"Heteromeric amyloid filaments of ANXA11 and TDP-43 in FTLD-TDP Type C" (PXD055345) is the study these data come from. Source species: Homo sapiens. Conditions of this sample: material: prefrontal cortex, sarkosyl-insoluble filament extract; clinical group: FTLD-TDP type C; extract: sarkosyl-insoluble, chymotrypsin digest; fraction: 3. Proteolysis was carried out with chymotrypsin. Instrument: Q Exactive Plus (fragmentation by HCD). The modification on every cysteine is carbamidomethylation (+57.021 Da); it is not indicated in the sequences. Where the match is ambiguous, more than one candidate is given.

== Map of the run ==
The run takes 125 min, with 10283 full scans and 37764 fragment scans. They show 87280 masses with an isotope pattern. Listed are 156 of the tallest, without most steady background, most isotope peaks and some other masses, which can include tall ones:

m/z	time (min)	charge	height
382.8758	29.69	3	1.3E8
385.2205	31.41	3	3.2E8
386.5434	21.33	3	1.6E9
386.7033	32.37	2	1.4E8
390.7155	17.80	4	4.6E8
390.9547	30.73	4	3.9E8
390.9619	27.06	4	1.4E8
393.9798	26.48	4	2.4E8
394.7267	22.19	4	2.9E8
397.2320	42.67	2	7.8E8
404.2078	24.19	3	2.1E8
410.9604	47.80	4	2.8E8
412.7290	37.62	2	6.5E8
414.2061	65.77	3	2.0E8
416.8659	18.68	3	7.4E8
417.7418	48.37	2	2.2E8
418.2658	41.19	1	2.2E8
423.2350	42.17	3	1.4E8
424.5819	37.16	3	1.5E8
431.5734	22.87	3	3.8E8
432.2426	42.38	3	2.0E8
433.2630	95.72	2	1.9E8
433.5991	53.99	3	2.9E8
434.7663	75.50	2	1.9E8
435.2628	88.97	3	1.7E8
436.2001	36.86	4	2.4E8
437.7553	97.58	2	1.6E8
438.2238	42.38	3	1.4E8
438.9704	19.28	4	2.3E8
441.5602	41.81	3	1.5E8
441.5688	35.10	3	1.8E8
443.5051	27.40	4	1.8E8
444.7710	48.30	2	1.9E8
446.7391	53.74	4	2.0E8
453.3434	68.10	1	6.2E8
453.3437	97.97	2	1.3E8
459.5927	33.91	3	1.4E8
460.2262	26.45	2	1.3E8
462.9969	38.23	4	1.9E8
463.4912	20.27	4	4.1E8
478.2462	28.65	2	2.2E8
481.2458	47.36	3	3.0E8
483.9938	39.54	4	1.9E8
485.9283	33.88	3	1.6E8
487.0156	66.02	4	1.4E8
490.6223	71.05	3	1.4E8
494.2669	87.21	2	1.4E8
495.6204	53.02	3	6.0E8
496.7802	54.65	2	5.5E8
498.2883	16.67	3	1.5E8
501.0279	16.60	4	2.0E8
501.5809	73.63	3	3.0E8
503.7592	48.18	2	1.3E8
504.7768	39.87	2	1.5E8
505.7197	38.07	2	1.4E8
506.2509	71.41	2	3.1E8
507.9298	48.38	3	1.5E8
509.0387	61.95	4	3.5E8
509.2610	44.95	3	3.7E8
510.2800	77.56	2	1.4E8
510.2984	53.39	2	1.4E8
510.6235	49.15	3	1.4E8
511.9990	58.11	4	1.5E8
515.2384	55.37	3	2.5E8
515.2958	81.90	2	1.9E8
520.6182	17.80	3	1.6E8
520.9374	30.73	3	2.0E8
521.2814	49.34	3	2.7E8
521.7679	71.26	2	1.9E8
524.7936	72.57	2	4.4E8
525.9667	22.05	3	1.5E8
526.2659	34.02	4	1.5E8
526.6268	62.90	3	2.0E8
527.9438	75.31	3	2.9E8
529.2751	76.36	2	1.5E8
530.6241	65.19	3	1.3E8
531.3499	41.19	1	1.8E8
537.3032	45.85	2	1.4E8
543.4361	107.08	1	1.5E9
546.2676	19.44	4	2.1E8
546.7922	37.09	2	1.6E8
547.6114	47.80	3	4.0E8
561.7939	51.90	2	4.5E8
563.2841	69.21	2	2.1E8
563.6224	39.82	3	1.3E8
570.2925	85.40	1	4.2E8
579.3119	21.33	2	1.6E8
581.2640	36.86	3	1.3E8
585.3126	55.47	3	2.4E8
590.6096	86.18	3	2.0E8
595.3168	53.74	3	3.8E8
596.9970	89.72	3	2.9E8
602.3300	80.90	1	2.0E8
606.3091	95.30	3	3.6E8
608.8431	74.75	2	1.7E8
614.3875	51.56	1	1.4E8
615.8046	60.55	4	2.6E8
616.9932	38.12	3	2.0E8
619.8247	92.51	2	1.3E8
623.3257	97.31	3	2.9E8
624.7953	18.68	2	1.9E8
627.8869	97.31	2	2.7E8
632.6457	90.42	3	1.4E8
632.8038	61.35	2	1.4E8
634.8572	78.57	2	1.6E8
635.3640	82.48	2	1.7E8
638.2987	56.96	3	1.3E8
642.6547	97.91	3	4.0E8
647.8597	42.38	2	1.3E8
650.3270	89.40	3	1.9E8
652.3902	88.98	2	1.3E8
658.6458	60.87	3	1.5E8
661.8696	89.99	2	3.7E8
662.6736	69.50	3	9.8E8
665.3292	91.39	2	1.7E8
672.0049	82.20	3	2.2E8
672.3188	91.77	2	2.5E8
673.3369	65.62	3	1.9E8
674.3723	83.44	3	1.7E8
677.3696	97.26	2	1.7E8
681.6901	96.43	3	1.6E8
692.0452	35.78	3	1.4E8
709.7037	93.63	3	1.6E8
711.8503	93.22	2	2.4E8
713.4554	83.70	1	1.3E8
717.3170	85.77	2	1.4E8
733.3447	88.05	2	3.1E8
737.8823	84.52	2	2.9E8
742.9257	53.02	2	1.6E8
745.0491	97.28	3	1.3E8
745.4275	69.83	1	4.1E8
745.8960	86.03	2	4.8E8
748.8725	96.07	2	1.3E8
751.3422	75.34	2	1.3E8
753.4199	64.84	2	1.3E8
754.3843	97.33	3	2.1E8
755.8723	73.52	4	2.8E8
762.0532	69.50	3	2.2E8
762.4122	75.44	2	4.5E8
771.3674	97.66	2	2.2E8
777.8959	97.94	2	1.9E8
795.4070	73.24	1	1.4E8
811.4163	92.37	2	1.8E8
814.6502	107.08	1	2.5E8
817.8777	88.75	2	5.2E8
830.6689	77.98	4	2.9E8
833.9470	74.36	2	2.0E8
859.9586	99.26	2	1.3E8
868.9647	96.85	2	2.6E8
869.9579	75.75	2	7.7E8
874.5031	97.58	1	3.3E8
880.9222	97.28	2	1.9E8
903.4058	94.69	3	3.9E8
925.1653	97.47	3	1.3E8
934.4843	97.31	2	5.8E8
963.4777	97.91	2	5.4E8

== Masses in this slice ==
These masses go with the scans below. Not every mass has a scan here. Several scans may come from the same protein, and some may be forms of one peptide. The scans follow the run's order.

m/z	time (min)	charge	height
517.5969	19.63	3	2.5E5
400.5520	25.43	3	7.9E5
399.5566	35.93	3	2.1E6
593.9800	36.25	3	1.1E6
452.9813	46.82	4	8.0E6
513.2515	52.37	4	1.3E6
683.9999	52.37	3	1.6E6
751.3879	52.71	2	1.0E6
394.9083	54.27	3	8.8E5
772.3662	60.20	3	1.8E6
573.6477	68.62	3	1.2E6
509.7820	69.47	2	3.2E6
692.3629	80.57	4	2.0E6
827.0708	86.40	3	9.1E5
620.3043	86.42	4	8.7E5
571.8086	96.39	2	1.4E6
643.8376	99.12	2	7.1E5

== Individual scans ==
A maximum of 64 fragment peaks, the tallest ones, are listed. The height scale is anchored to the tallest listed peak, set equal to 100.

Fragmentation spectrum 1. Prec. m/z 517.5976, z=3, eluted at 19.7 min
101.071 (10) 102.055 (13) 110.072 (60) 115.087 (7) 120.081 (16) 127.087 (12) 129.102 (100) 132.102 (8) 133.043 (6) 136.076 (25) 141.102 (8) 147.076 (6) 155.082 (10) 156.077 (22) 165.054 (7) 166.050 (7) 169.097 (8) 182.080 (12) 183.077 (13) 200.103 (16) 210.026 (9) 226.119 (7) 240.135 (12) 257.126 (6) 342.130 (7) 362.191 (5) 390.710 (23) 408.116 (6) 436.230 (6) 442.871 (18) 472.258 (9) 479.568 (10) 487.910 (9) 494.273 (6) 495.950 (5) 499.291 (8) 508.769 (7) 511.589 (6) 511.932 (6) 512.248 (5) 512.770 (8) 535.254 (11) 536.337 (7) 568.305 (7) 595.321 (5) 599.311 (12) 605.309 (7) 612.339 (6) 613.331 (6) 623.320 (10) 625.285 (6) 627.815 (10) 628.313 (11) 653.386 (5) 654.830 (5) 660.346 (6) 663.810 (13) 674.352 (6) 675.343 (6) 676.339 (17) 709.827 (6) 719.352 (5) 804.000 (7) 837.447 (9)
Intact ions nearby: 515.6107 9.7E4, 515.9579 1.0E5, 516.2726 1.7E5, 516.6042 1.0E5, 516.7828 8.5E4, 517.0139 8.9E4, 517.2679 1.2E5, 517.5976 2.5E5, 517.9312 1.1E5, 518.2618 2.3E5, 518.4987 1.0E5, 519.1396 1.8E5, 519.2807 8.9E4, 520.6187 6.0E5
Explained peaks:
m/z 101.071: imm Q
m/z 102.055: imm E
m/z 132.102: y1
m/z 183.077: b2-17
m/z 200.103: b2
m/z 257.126: b3
m/z 511.589: p-18^3
m/z 511.932: p-17^3
m/z 599.311: y12^2
m/z 625.285: b13^2
m/z 676.339: y14^2
Leading candidate: AQGPPKPNTDEGGAVL
Confidence in the match: moderate
Other contenders: none close

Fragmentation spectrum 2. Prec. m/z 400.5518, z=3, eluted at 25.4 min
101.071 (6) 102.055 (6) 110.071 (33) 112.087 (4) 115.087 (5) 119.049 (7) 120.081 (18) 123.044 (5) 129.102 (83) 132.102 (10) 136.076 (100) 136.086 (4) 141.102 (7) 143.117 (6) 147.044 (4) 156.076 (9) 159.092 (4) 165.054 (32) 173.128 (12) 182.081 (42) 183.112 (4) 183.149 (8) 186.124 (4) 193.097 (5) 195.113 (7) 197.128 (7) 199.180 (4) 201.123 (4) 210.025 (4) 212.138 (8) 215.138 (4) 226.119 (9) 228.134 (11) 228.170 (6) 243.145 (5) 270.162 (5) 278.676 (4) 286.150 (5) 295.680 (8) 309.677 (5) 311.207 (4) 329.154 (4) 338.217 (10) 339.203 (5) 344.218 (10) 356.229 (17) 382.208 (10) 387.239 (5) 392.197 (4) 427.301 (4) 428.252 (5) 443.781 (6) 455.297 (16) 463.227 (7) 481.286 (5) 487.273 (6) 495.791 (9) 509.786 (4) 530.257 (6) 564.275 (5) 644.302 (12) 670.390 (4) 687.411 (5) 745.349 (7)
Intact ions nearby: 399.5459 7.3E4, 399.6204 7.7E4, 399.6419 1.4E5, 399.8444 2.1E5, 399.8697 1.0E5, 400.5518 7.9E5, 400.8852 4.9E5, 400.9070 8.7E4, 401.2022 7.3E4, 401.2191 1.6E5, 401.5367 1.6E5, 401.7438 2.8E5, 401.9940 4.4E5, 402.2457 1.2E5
Explained peaks:
m/z 101.071: imm Q
m/z 136.076: imm Y
m/z 182.081: y1
m/z 228.170: b2
m/z 270.162: b5-17^2
m/z 278.676: b5^2
m/z 338.217: b3-18
m/z 339.203: b3-17
m/z 356.229: b3
m/z 427.301: a4
m/z 428.252: b8^2
m/z 455.297: b4
m/z 463.227: internal-NKGY
m/z 509.786: b9^2
m/z 530.257: y4
m/z 644.302: y5
m/z 670.390: b6
m/z 745.349: y6
Leading candidate: KVQVTNKGYY
Confidence in the match: very strong
Other contenders: none close

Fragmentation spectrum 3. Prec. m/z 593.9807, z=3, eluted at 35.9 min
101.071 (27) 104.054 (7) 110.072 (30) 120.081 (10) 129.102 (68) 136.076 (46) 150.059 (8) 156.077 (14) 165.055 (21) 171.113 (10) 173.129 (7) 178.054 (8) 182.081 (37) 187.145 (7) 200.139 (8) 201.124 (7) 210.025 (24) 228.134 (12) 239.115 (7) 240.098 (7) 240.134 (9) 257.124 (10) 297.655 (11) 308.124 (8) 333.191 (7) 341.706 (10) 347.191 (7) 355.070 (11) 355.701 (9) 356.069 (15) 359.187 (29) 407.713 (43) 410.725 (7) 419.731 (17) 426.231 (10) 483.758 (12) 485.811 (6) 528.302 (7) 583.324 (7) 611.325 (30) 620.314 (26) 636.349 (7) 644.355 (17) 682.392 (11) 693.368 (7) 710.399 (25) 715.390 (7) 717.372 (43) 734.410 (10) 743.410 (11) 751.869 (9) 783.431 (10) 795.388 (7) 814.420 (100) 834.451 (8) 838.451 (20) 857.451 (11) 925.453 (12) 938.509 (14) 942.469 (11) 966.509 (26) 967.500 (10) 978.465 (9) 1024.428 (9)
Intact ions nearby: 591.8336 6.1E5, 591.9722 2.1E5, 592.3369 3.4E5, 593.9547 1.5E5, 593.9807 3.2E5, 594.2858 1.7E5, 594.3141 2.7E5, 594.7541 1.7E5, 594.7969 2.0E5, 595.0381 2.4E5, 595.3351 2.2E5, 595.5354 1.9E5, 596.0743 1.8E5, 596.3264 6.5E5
Explained peaks:
m/z 101.071: imm Q
m/z 120.081: imm F
m/z 200.139: internal-QV-28
m/z 228.134: internal-QV
m/z 257.124: internal-QQ
m/z 297.655: b6-17^2
m/z 347.191: b7-17^2
m/z 355.701: b7^2
m/z 359.187: y6^2
m/z 407.713: y7^2
m/z 410.725: b8-18^2
m/z 419.731: b8^2
m/z 483.758: b9^2
m/z 611.325: b6
m/z 620.314: y5
m/z 693.368: b7-17
m/z 710.399: b7
m/z 717.372: y6
m/z 814.420: y7
m/z 838.451: b8
m/z 925.453: y8-17
m/z 938.509: a9
m/z 942.469: y8
m/z 966.509: b9
Leading candidate: ATRGPQVQQPPPSNRF
Confidence in the match: strong
Other contenders: none close

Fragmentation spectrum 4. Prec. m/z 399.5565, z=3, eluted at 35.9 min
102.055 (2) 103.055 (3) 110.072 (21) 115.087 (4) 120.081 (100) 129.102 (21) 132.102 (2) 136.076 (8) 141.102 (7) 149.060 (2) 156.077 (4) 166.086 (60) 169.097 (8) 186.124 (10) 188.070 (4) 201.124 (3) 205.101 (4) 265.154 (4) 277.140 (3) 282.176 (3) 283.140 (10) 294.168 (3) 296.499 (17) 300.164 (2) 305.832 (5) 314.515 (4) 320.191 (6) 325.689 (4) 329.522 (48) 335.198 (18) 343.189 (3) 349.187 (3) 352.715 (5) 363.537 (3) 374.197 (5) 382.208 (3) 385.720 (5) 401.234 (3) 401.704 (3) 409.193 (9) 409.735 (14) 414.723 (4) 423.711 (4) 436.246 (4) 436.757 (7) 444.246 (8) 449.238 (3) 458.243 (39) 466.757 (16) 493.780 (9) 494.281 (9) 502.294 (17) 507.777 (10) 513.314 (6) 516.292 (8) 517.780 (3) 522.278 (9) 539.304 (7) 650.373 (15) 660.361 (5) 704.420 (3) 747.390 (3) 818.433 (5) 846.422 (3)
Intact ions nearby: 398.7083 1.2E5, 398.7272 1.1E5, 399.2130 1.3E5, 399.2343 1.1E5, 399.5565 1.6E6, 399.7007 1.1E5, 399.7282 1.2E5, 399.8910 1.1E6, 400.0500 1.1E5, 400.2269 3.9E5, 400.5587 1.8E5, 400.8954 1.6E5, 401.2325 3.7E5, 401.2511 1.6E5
Explained peaks:
m/z 110.072: imm H
m/z 120.081: imm F
m/z 141.102: internal-PA-28
m/z 166.086: y1
m/z 169.097: internal-PA
m/z 205.101: b3^2
m/z 265.154: y2
m/z 277.140: b2-17
m/z 283.140: internal-PAN
m/z 294.168: b2
m/z 325.689: b5^2
m/z 382.208: internal-PANV
m/z 409.193: b3
m/z 409.735: b7^2
m/z 458.243: b8-17^2
m/z 466.757: b8^2
m/z 494.281: a4
m/z 507.777: b9-17^2
m/z 513.314: internal-RDLK
m/z 516.292: b9^2
m/z 522.278: b4
m/z 650.373: b5
Leading candidate: HRDLKPANVF
Confidence in the match: weak
Other contenders: HRDIKPANVF (weak)

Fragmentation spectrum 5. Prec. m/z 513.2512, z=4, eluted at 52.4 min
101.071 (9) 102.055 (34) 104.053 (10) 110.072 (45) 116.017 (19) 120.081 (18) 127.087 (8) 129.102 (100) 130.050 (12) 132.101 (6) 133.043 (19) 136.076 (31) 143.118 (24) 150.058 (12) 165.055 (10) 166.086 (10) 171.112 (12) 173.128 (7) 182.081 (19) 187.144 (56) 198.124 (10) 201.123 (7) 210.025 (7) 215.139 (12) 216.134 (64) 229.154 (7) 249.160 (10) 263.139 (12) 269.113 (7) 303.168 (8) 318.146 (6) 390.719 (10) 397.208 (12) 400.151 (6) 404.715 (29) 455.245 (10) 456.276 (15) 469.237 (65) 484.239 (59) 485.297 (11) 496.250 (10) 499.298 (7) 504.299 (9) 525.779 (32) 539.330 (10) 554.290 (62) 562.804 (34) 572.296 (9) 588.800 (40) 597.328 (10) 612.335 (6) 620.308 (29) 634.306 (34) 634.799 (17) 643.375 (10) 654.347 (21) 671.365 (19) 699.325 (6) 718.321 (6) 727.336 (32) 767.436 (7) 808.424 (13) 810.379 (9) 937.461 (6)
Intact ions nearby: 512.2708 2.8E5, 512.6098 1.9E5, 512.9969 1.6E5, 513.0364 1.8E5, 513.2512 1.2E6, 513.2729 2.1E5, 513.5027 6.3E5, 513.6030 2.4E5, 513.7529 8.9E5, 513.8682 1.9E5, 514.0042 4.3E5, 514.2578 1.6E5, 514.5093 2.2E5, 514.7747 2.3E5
Explained peaks:
m/z 101.071: imm Q
m/z 102.055: imm E
m/z 104.053: imm M
m/z 110.072: imm H
m/z 133.043: imm C(cam)
m/z 136.076: imm Y
m/z 143.118: internal-LG-28
m/z 171.112: internal-LG
m/z 173.128: internal-IS-28
m/z 182.081: y1
m/z 198.124: internal-SK-18
m/z 201.123: internal-IS
m/z 216.134: internal-SK
m/z 269.113: y2
m/z 303.168: internal-SKS
m/z 397.208: y3
m/z 404.715: b7^2
m/z 469.237: b8^2
m/z 484.239: y4
m/z 525.779: b9^2
m/z 554.290: b10^2
m/z 572.296: b5
m/z 597.328: y5
m/z 634.306: b11^2
m/z 643.375: a6
m/z 654.347: y6
m/z 671.365: b6
m/z 727.336: b13^2
m/z 808.424: b7
m/z 937.461: b8
Leading candidate: GRMVQVHELGCEGISKSY
Confidence in the match: very strong
Other contenders: none close

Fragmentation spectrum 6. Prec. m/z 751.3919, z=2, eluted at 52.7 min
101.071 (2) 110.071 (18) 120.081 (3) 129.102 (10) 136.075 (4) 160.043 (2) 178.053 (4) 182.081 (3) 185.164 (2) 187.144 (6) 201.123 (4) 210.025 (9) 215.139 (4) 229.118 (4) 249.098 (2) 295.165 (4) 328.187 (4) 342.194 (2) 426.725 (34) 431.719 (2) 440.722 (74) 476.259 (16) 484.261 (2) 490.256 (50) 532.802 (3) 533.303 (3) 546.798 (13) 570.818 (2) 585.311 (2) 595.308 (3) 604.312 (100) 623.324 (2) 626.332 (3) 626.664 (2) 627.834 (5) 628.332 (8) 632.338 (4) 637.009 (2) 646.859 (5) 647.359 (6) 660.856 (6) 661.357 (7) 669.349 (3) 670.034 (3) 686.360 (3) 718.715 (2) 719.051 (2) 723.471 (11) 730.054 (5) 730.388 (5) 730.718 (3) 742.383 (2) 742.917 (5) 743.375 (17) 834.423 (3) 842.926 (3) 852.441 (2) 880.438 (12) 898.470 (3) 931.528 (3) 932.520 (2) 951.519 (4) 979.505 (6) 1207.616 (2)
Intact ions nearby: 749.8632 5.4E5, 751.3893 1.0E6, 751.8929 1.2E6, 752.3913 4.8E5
Explained peaks:
m/z 110.071: imm H
m/z 136.075: imm Y
m/z 182.081: y1
m/z 201.123: internal-ID-28
m/z 229.118: internal-ID
m/z 295.165: y2
m/z 328.187: internal-VID
m/z 431.719: b9-18^2
m/z 440.722: b9^2
m/z 484.261: b5
m/z 490.256: b10^2
m/z 546.798: b11^2
m/z 585.311: b6
m/z 595.308: b12-18^2
m/z 604.312: b12^2
m/z 660.856: b13^2
m/z 661.357: b13^2 M+1
m/z 686.360: b7
m/z 742.383: p-18^2
m/z 743.375: b8
m/z 852.441: a9
m/z 880.438: b9
m/z 979.505: b10
m/z 1207.616: b12
Leading candidate: ANRAATTGHVIDIY
Confidence in the match: very strong
Other contenders: none close

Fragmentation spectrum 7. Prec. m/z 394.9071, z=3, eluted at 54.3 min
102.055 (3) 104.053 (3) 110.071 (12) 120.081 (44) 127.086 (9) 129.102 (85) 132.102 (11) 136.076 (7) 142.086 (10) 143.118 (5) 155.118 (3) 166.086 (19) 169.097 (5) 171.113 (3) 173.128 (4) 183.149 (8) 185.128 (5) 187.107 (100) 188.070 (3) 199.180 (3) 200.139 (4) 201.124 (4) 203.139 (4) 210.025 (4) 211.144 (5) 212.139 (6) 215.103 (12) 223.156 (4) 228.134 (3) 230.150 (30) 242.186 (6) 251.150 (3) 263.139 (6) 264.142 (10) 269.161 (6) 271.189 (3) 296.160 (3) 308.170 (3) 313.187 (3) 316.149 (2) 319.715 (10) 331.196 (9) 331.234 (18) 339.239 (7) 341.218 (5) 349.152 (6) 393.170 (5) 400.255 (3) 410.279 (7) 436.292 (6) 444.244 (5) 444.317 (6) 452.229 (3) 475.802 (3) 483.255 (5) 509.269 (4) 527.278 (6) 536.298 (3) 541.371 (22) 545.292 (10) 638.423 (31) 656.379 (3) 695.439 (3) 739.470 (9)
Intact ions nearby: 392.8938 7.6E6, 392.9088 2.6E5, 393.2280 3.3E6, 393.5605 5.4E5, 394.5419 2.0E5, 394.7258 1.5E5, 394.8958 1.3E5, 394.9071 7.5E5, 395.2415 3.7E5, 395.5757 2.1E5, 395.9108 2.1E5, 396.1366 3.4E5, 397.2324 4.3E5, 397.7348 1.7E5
Explained peaks:
m/z 132.102: y1
m/z 173.128: internal-VT-28
m/z 183.149: internal-PI-28
m/z 185.128: y2-18
m/z 187.107: a2
m/z 200.139: internal-KA
m/z 201.124: internal-VT
m/z 203.139: y2
m/z 211.144: internal-PI
m/z 212.139: internal-TK-18
m/z 215.103: b2
m/z 230.150: internal-TK
m/z 242.186: internal-IK
m/z 264.142: b5-18^2
m/z 271.189: y5^2
m/z 296.160: internal-TPP
m/z 313.187: internal-TKT-18
m/z 316.149: b3
m/z 319.715: y6^2
m/z 331.196: internal-TKT
m/z 331.234: y3
m/z 339.239: internal-PIK
m/z 410.279: internal-PIKA
m/z 436.292: internal-PPIK
m/z 444.244: b4
m/z 444.317: y4
m/z 475.802: y9-18^2
m/z 527.278: b5-18
m/z 541.371: y5
m/z 545.292: b5
m/z 638.423: y6
m/z 739.470: y7
Leading candidate: DVTKTPPIKAL
Confidence in the match: very strong
Other contenders: none close

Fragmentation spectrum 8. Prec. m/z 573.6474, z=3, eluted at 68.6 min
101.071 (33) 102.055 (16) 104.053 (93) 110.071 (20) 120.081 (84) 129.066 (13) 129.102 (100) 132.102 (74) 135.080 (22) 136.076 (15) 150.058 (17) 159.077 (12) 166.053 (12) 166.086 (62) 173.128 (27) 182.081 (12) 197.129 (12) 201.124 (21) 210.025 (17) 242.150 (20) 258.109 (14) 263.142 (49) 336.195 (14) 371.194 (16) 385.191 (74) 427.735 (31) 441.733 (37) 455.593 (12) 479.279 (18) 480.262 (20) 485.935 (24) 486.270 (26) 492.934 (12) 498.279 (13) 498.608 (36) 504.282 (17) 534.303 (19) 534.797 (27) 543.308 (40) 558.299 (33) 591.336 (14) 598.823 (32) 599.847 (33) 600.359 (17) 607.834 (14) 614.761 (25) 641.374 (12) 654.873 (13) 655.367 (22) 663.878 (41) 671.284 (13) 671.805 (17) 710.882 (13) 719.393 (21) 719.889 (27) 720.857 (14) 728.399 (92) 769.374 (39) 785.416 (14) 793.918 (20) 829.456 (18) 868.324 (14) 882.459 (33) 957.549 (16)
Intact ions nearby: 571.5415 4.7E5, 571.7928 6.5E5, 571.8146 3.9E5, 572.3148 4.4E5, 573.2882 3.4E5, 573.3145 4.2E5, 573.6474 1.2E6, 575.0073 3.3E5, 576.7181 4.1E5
Explained peaks:
m/z 101.071: imm Q
m/z 102.055: imm E
m/z 104.053: imm M
m/z 132.102: y1
m/z 263.142: y2
m/z 336.195: b6^2
m/z 371.194: b7-17^2
m/z 479.279: b9^2
m/z 534.303: b10-18^2
m/z 534.797: b10-17^2
m/z 543.308: b10^2
m/z 558.299: b5
m/z 591.336: b11-17^2
m/z 599.847: b11^2
m/z 654.873: b12-18^2
m/z 655.367: b12-17^2
m/z 663.878: b12^2
m/z 719.393: b13-18^2
m/z 719.889: b13-17^2
m/z 728.399: b13^2
m/z 793.918: b14^2
m/z 829.456: b8
m/z 957.549: b9
Leading candidate: RGTKDLSAKQLQEML at M+1
Confidence in the match: very strong
Other contenders: none close

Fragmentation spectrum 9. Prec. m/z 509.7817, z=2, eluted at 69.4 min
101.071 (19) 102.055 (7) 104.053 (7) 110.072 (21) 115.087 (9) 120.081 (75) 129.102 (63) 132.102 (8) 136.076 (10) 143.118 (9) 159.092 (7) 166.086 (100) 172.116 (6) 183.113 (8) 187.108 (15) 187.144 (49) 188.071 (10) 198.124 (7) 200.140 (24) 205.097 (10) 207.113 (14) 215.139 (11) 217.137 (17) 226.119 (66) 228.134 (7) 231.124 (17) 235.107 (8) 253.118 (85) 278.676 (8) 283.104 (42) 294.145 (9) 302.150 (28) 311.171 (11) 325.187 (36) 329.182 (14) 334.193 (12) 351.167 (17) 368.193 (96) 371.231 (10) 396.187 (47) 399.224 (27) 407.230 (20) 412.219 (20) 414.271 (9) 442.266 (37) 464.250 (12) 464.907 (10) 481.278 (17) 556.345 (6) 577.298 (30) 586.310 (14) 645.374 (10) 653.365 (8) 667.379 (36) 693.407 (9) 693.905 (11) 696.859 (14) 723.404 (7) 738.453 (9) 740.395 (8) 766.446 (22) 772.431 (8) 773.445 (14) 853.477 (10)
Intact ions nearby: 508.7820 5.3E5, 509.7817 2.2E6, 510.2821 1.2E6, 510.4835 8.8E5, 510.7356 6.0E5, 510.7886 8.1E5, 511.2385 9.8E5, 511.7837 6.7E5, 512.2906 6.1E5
Explained peaks:
m/z 101.071: imm Q
m/z 102.055: imm E
m/z 120.081: imm F
m/z 166.086: y1
m/z 183.113: b2-17
m/z 200.140: b2
m/z 235.107: y2-18
m/z 253.118: y2
m/z 311.171: b3-18
m/z 325.187: b6-18^2
m/z 329.182: b3
m/z 334.193: b6^2
m/z 371.231: internal-KEL
m/z 412.219: internal-PQVS
m/z 414.271: a4
m/z 442.266: b4
m/z 577.298: y5
m/z 667.379: b6
m/z 738.453: a7
m/z 766.446: b7
m/z 853.477: b8
Leading candidate: AKELPQVSF
Confidence in the match: very strong
Other contenders: none close

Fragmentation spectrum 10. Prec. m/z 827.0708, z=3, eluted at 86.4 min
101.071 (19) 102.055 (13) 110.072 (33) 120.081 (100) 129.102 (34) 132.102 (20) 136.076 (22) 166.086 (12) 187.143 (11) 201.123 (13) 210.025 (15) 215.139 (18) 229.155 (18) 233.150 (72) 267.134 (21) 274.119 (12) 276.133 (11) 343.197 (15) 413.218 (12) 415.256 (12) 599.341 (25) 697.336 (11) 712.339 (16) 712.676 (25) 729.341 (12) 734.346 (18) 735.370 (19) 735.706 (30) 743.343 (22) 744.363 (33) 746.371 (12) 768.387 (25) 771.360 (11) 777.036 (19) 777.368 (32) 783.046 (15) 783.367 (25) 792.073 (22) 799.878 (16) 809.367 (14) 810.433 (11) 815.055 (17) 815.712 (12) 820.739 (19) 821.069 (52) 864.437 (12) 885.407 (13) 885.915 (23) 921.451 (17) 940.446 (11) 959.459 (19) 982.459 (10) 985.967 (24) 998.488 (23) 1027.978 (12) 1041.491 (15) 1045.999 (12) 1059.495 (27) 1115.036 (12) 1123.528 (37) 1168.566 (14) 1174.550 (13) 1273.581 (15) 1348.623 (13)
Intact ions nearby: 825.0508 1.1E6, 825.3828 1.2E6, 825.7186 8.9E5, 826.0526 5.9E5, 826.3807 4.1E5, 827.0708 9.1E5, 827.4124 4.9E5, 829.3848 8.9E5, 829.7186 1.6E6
Explained peaks:
m/z 101.071: imm Q
m/z 102.055: imm E
m/z 110.072: imm H
m/z 120.081: imm F
m/z 132.102: y1
m/z 215.139: y2-18
m/z 233.150: y2
m/z 276.133: internal-FQ
m/z 343.197: y3-18
m/z 734.346: y6-18
m/z 743.343: b13^2
m/z 744.363: b6
m/z 799.878: b14^2
m/z 820.739: p-18^3
m/z 821.069: p-17^3
m/z 921.451: b16^2
m/z 959.459: b8
m/z 985.967: b17^2
m/z 1059.495: b18^2
m/z 1123.528: b19^2
m/z 1174.550: b10
m/z 1348.623: b12
Leading candidate: DMIRIDSQTNSSHLKDEFQTL at M+1
Confidence in the match: very strong
Other contenders: none close

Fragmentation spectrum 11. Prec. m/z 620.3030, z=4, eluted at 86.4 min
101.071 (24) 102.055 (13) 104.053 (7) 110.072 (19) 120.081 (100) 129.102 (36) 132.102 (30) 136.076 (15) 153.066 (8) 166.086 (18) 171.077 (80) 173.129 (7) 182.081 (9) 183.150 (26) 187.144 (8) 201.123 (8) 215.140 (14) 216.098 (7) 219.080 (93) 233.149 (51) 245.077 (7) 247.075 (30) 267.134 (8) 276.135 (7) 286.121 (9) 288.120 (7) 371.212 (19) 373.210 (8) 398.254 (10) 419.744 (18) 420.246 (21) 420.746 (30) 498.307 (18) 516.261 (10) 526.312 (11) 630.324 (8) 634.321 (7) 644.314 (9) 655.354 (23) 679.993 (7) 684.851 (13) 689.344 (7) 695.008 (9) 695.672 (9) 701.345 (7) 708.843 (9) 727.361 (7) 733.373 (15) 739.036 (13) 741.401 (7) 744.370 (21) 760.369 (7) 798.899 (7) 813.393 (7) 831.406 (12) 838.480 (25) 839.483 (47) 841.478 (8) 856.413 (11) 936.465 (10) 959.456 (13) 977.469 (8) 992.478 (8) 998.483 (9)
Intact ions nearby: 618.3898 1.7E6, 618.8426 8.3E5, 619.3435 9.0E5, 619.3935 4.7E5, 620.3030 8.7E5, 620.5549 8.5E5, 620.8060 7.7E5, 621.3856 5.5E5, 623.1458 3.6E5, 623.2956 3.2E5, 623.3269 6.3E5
Explained peaks:
m/z 101.071: imm Q
m/z 102.055: imm E
m/z 104.053: imm M
m/z 110.072: imm H
m/z 120.081: imm F
m/z 132.102: y1
m/z 215.140: y2-18
m/z 219.080: a2
m/z 233.149: y2
m/z 247.075: b2
m/z 498.307: internal-IRID
m/z 516.261: b4
m/z 644.314: y11-17^2
m/z 701.345: y12-17^2
m/z 744.370: b6
m/z 760.369: y13^2
m/z 813.393: b7-18
m/z 831.406: b7
m/z 959.456: b8
Leading candidate: DMIRIDSQTNSSHLKDEFQTL
Confidence in the match: strong
Other contenders: none close

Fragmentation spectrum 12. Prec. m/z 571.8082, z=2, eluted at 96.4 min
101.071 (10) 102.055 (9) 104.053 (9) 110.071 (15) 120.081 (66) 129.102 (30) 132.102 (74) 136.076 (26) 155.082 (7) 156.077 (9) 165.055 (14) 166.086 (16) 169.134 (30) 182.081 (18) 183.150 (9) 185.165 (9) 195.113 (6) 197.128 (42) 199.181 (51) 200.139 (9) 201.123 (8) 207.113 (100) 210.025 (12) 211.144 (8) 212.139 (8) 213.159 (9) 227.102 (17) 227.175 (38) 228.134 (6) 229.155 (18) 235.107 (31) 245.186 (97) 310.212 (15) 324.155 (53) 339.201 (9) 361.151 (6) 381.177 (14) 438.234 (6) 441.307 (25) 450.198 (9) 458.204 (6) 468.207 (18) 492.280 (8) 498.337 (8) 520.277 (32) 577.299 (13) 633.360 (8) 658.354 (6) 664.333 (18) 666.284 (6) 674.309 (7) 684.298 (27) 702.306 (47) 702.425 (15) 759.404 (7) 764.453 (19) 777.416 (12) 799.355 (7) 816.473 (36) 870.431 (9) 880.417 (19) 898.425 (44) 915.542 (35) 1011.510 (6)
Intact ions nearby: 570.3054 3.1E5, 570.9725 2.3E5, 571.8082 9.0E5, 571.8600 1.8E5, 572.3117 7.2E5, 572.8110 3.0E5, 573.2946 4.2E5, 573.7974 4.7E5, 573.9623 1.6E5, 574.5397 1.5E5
Explained peaks:
m/z 102.055: imm E
m/z 120.081: imm F
m/z 132.102: y1
m/z 155.082: internal-GP
m/z 169.134: internal-PV-28
m/z 185.165: internal-VL-28
m/z 195.113: internal-PP
m/z 197.128: internal-PV
m/z 207.113: a2
m/z 213.159: internal-VL
m/z 227.102: internal-PE
m/z 227.175: y2-18
m/z 235.107: b2
m/z 245.186: y2
m/z 310.212: internal-PVL
m/z 324.155: internal-PPE
m/z 361.151: b4-18
m/z 381.177: internal-GPPE
m/z 441.307: y4
m/z 458.204: b5-18
m/z 520.277: internal-PPEPV
m/z 633.360: internal-PPEPVL
m/z 674.309: a7
m/z 684.298: b7-18
m/z 702.306: b7
m/z 764.453: y7
m/z 799.355: b8
m/z 870.431: a9
m/z 880.417: b9-18
m/z 898.425: b9
m/z 1011.510: b10
Leading candidate: SFSGPPEPVLL
Confidence in the match: very strong
Other contenders: none close

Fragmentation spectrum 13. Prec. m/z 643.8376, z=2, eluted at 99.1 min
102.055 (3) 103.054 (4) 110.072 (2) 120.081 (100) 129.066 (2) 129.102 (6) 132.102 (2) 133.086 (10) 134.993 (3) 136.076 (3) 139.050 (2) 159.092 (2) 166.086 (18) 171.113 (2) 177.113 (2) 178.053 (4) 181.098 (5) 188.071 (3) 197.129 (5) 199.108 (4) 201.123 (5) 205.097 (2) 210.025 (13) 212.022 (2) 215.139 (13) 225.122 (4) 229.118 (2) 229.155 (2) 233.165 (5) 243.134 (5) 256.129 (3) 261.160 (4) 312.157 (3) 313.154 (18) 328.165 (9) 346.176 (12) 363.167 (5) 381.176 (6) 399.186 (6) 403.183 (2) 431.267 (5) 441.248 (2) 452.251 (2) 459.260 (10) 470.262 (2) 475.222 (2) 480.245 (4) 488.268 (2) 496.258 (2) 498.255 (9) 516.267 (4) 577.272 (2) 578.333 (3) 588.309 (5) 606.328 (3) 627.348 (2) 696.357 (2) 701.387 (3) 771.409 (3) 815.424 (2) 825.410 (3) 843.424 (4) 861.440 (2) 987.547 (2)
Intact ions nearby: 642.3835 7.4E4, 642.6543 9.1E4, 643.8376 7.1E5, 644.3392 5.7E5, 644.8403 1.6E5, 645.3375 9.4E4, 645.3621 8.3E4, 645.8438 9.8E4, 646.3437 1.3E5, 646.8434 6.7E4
Explained peaks:
m/z 102.055: a1
m/z 120.081: imm F
m/z 166.086: y1
m/z 171.113: internal-PT-28
m/z 181.098: internal-PT-18
m/z 197.129: internal-VP
m/z 199.108: internal-PT
m/z 201.123: internal-IS
m/z 215.139: a2
m/z 225.122: b2-18
m/z 233.165: internal-FL-28
m/z 243.134: b2
m/z 261.160: internal-FL
m/z 312.157: b3-18
m/z 313.154: y2
m/z 328.165: internal-PTF-18
m/z 346.176: internal-PTF
m/z 399.186: b4-18
m/z 459.260: internal-PTFL
m/z 488.268: a5
m/z 498.255: b5-18
m/z 516.267: b5
m/z 606.328: internal-PTFLF
m/z 696.357: b7-18
m/z 771.409: y6
m/z 843.424: b8-18
m/z 861.440: b8
Leading candidate: EISSVPTFLFF
Confidence in the match: very strong
Other contenders: none close

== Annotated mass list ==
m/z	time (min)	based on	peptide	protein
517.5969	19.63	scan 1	AQGPPKPNTDEGGAVL (uncertain)	-
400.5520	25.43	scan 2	KVQVTNKGYY	DGKE
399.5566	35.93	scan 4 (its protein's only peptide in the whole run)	HRDLKPANVF (I or L uncertain)	NEK2 (or a close relative) (rests on one peptide)
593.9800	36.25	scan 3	ATRGPQVQQPPPSNRF	SEC23A
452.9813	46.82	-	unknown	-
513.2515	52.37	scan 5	GRMVQVHELGCEGISKSY	SEC23A
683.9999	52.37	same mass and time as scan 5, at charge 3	GRMVQVHELGCEGISKSY	SEC23A
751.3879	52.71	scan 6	ANRAATTGHVIDIY	SEC23A
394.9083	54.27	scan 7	DVTKTPPIKAL	DGKE
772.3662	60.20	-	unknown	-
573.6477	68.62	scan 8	RGTKDLSAKQLQEML at M+1	SEC23A
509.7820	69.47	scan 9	AKELPQVSF	GLRX3
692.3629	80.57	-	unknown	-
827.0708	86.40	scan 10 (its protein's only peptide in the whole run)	DMIRIDSQTNSSHLKDEFQTL at M+1	PTPRK (rests on one peptide)
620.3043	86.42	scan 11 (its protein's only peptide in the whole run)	DMIRIDSQTNSSHLKDEFQTL	PTPRK (rests on one peptide)
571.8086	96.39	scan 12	SFSGPPEPVLL	SEC23A
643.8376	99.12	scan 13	EISSVPTFLFF	GLRX3

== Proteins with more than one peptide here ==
- Scans 2 and 7: 2 peptides of Diacylglycerol kinase epsilon (DGKE, P52429). These scans cover residues 251-261 and 351-360 of its 567 residues.
- Scans 3, 5, 6, 8 and 12: 5 peptides of Protein transport protein Sec23A (SEC23A, Q15436). These scans cover residues 170-187, 190-204, 214-229, 335-348 and 627-637 of its 765 residues.
- Scans 9 and 13: 2 peptides of Glutaredoxin-3 (GLRX3, O76003). These scans cover residues 57-65 and 81-91 of its 335 residues.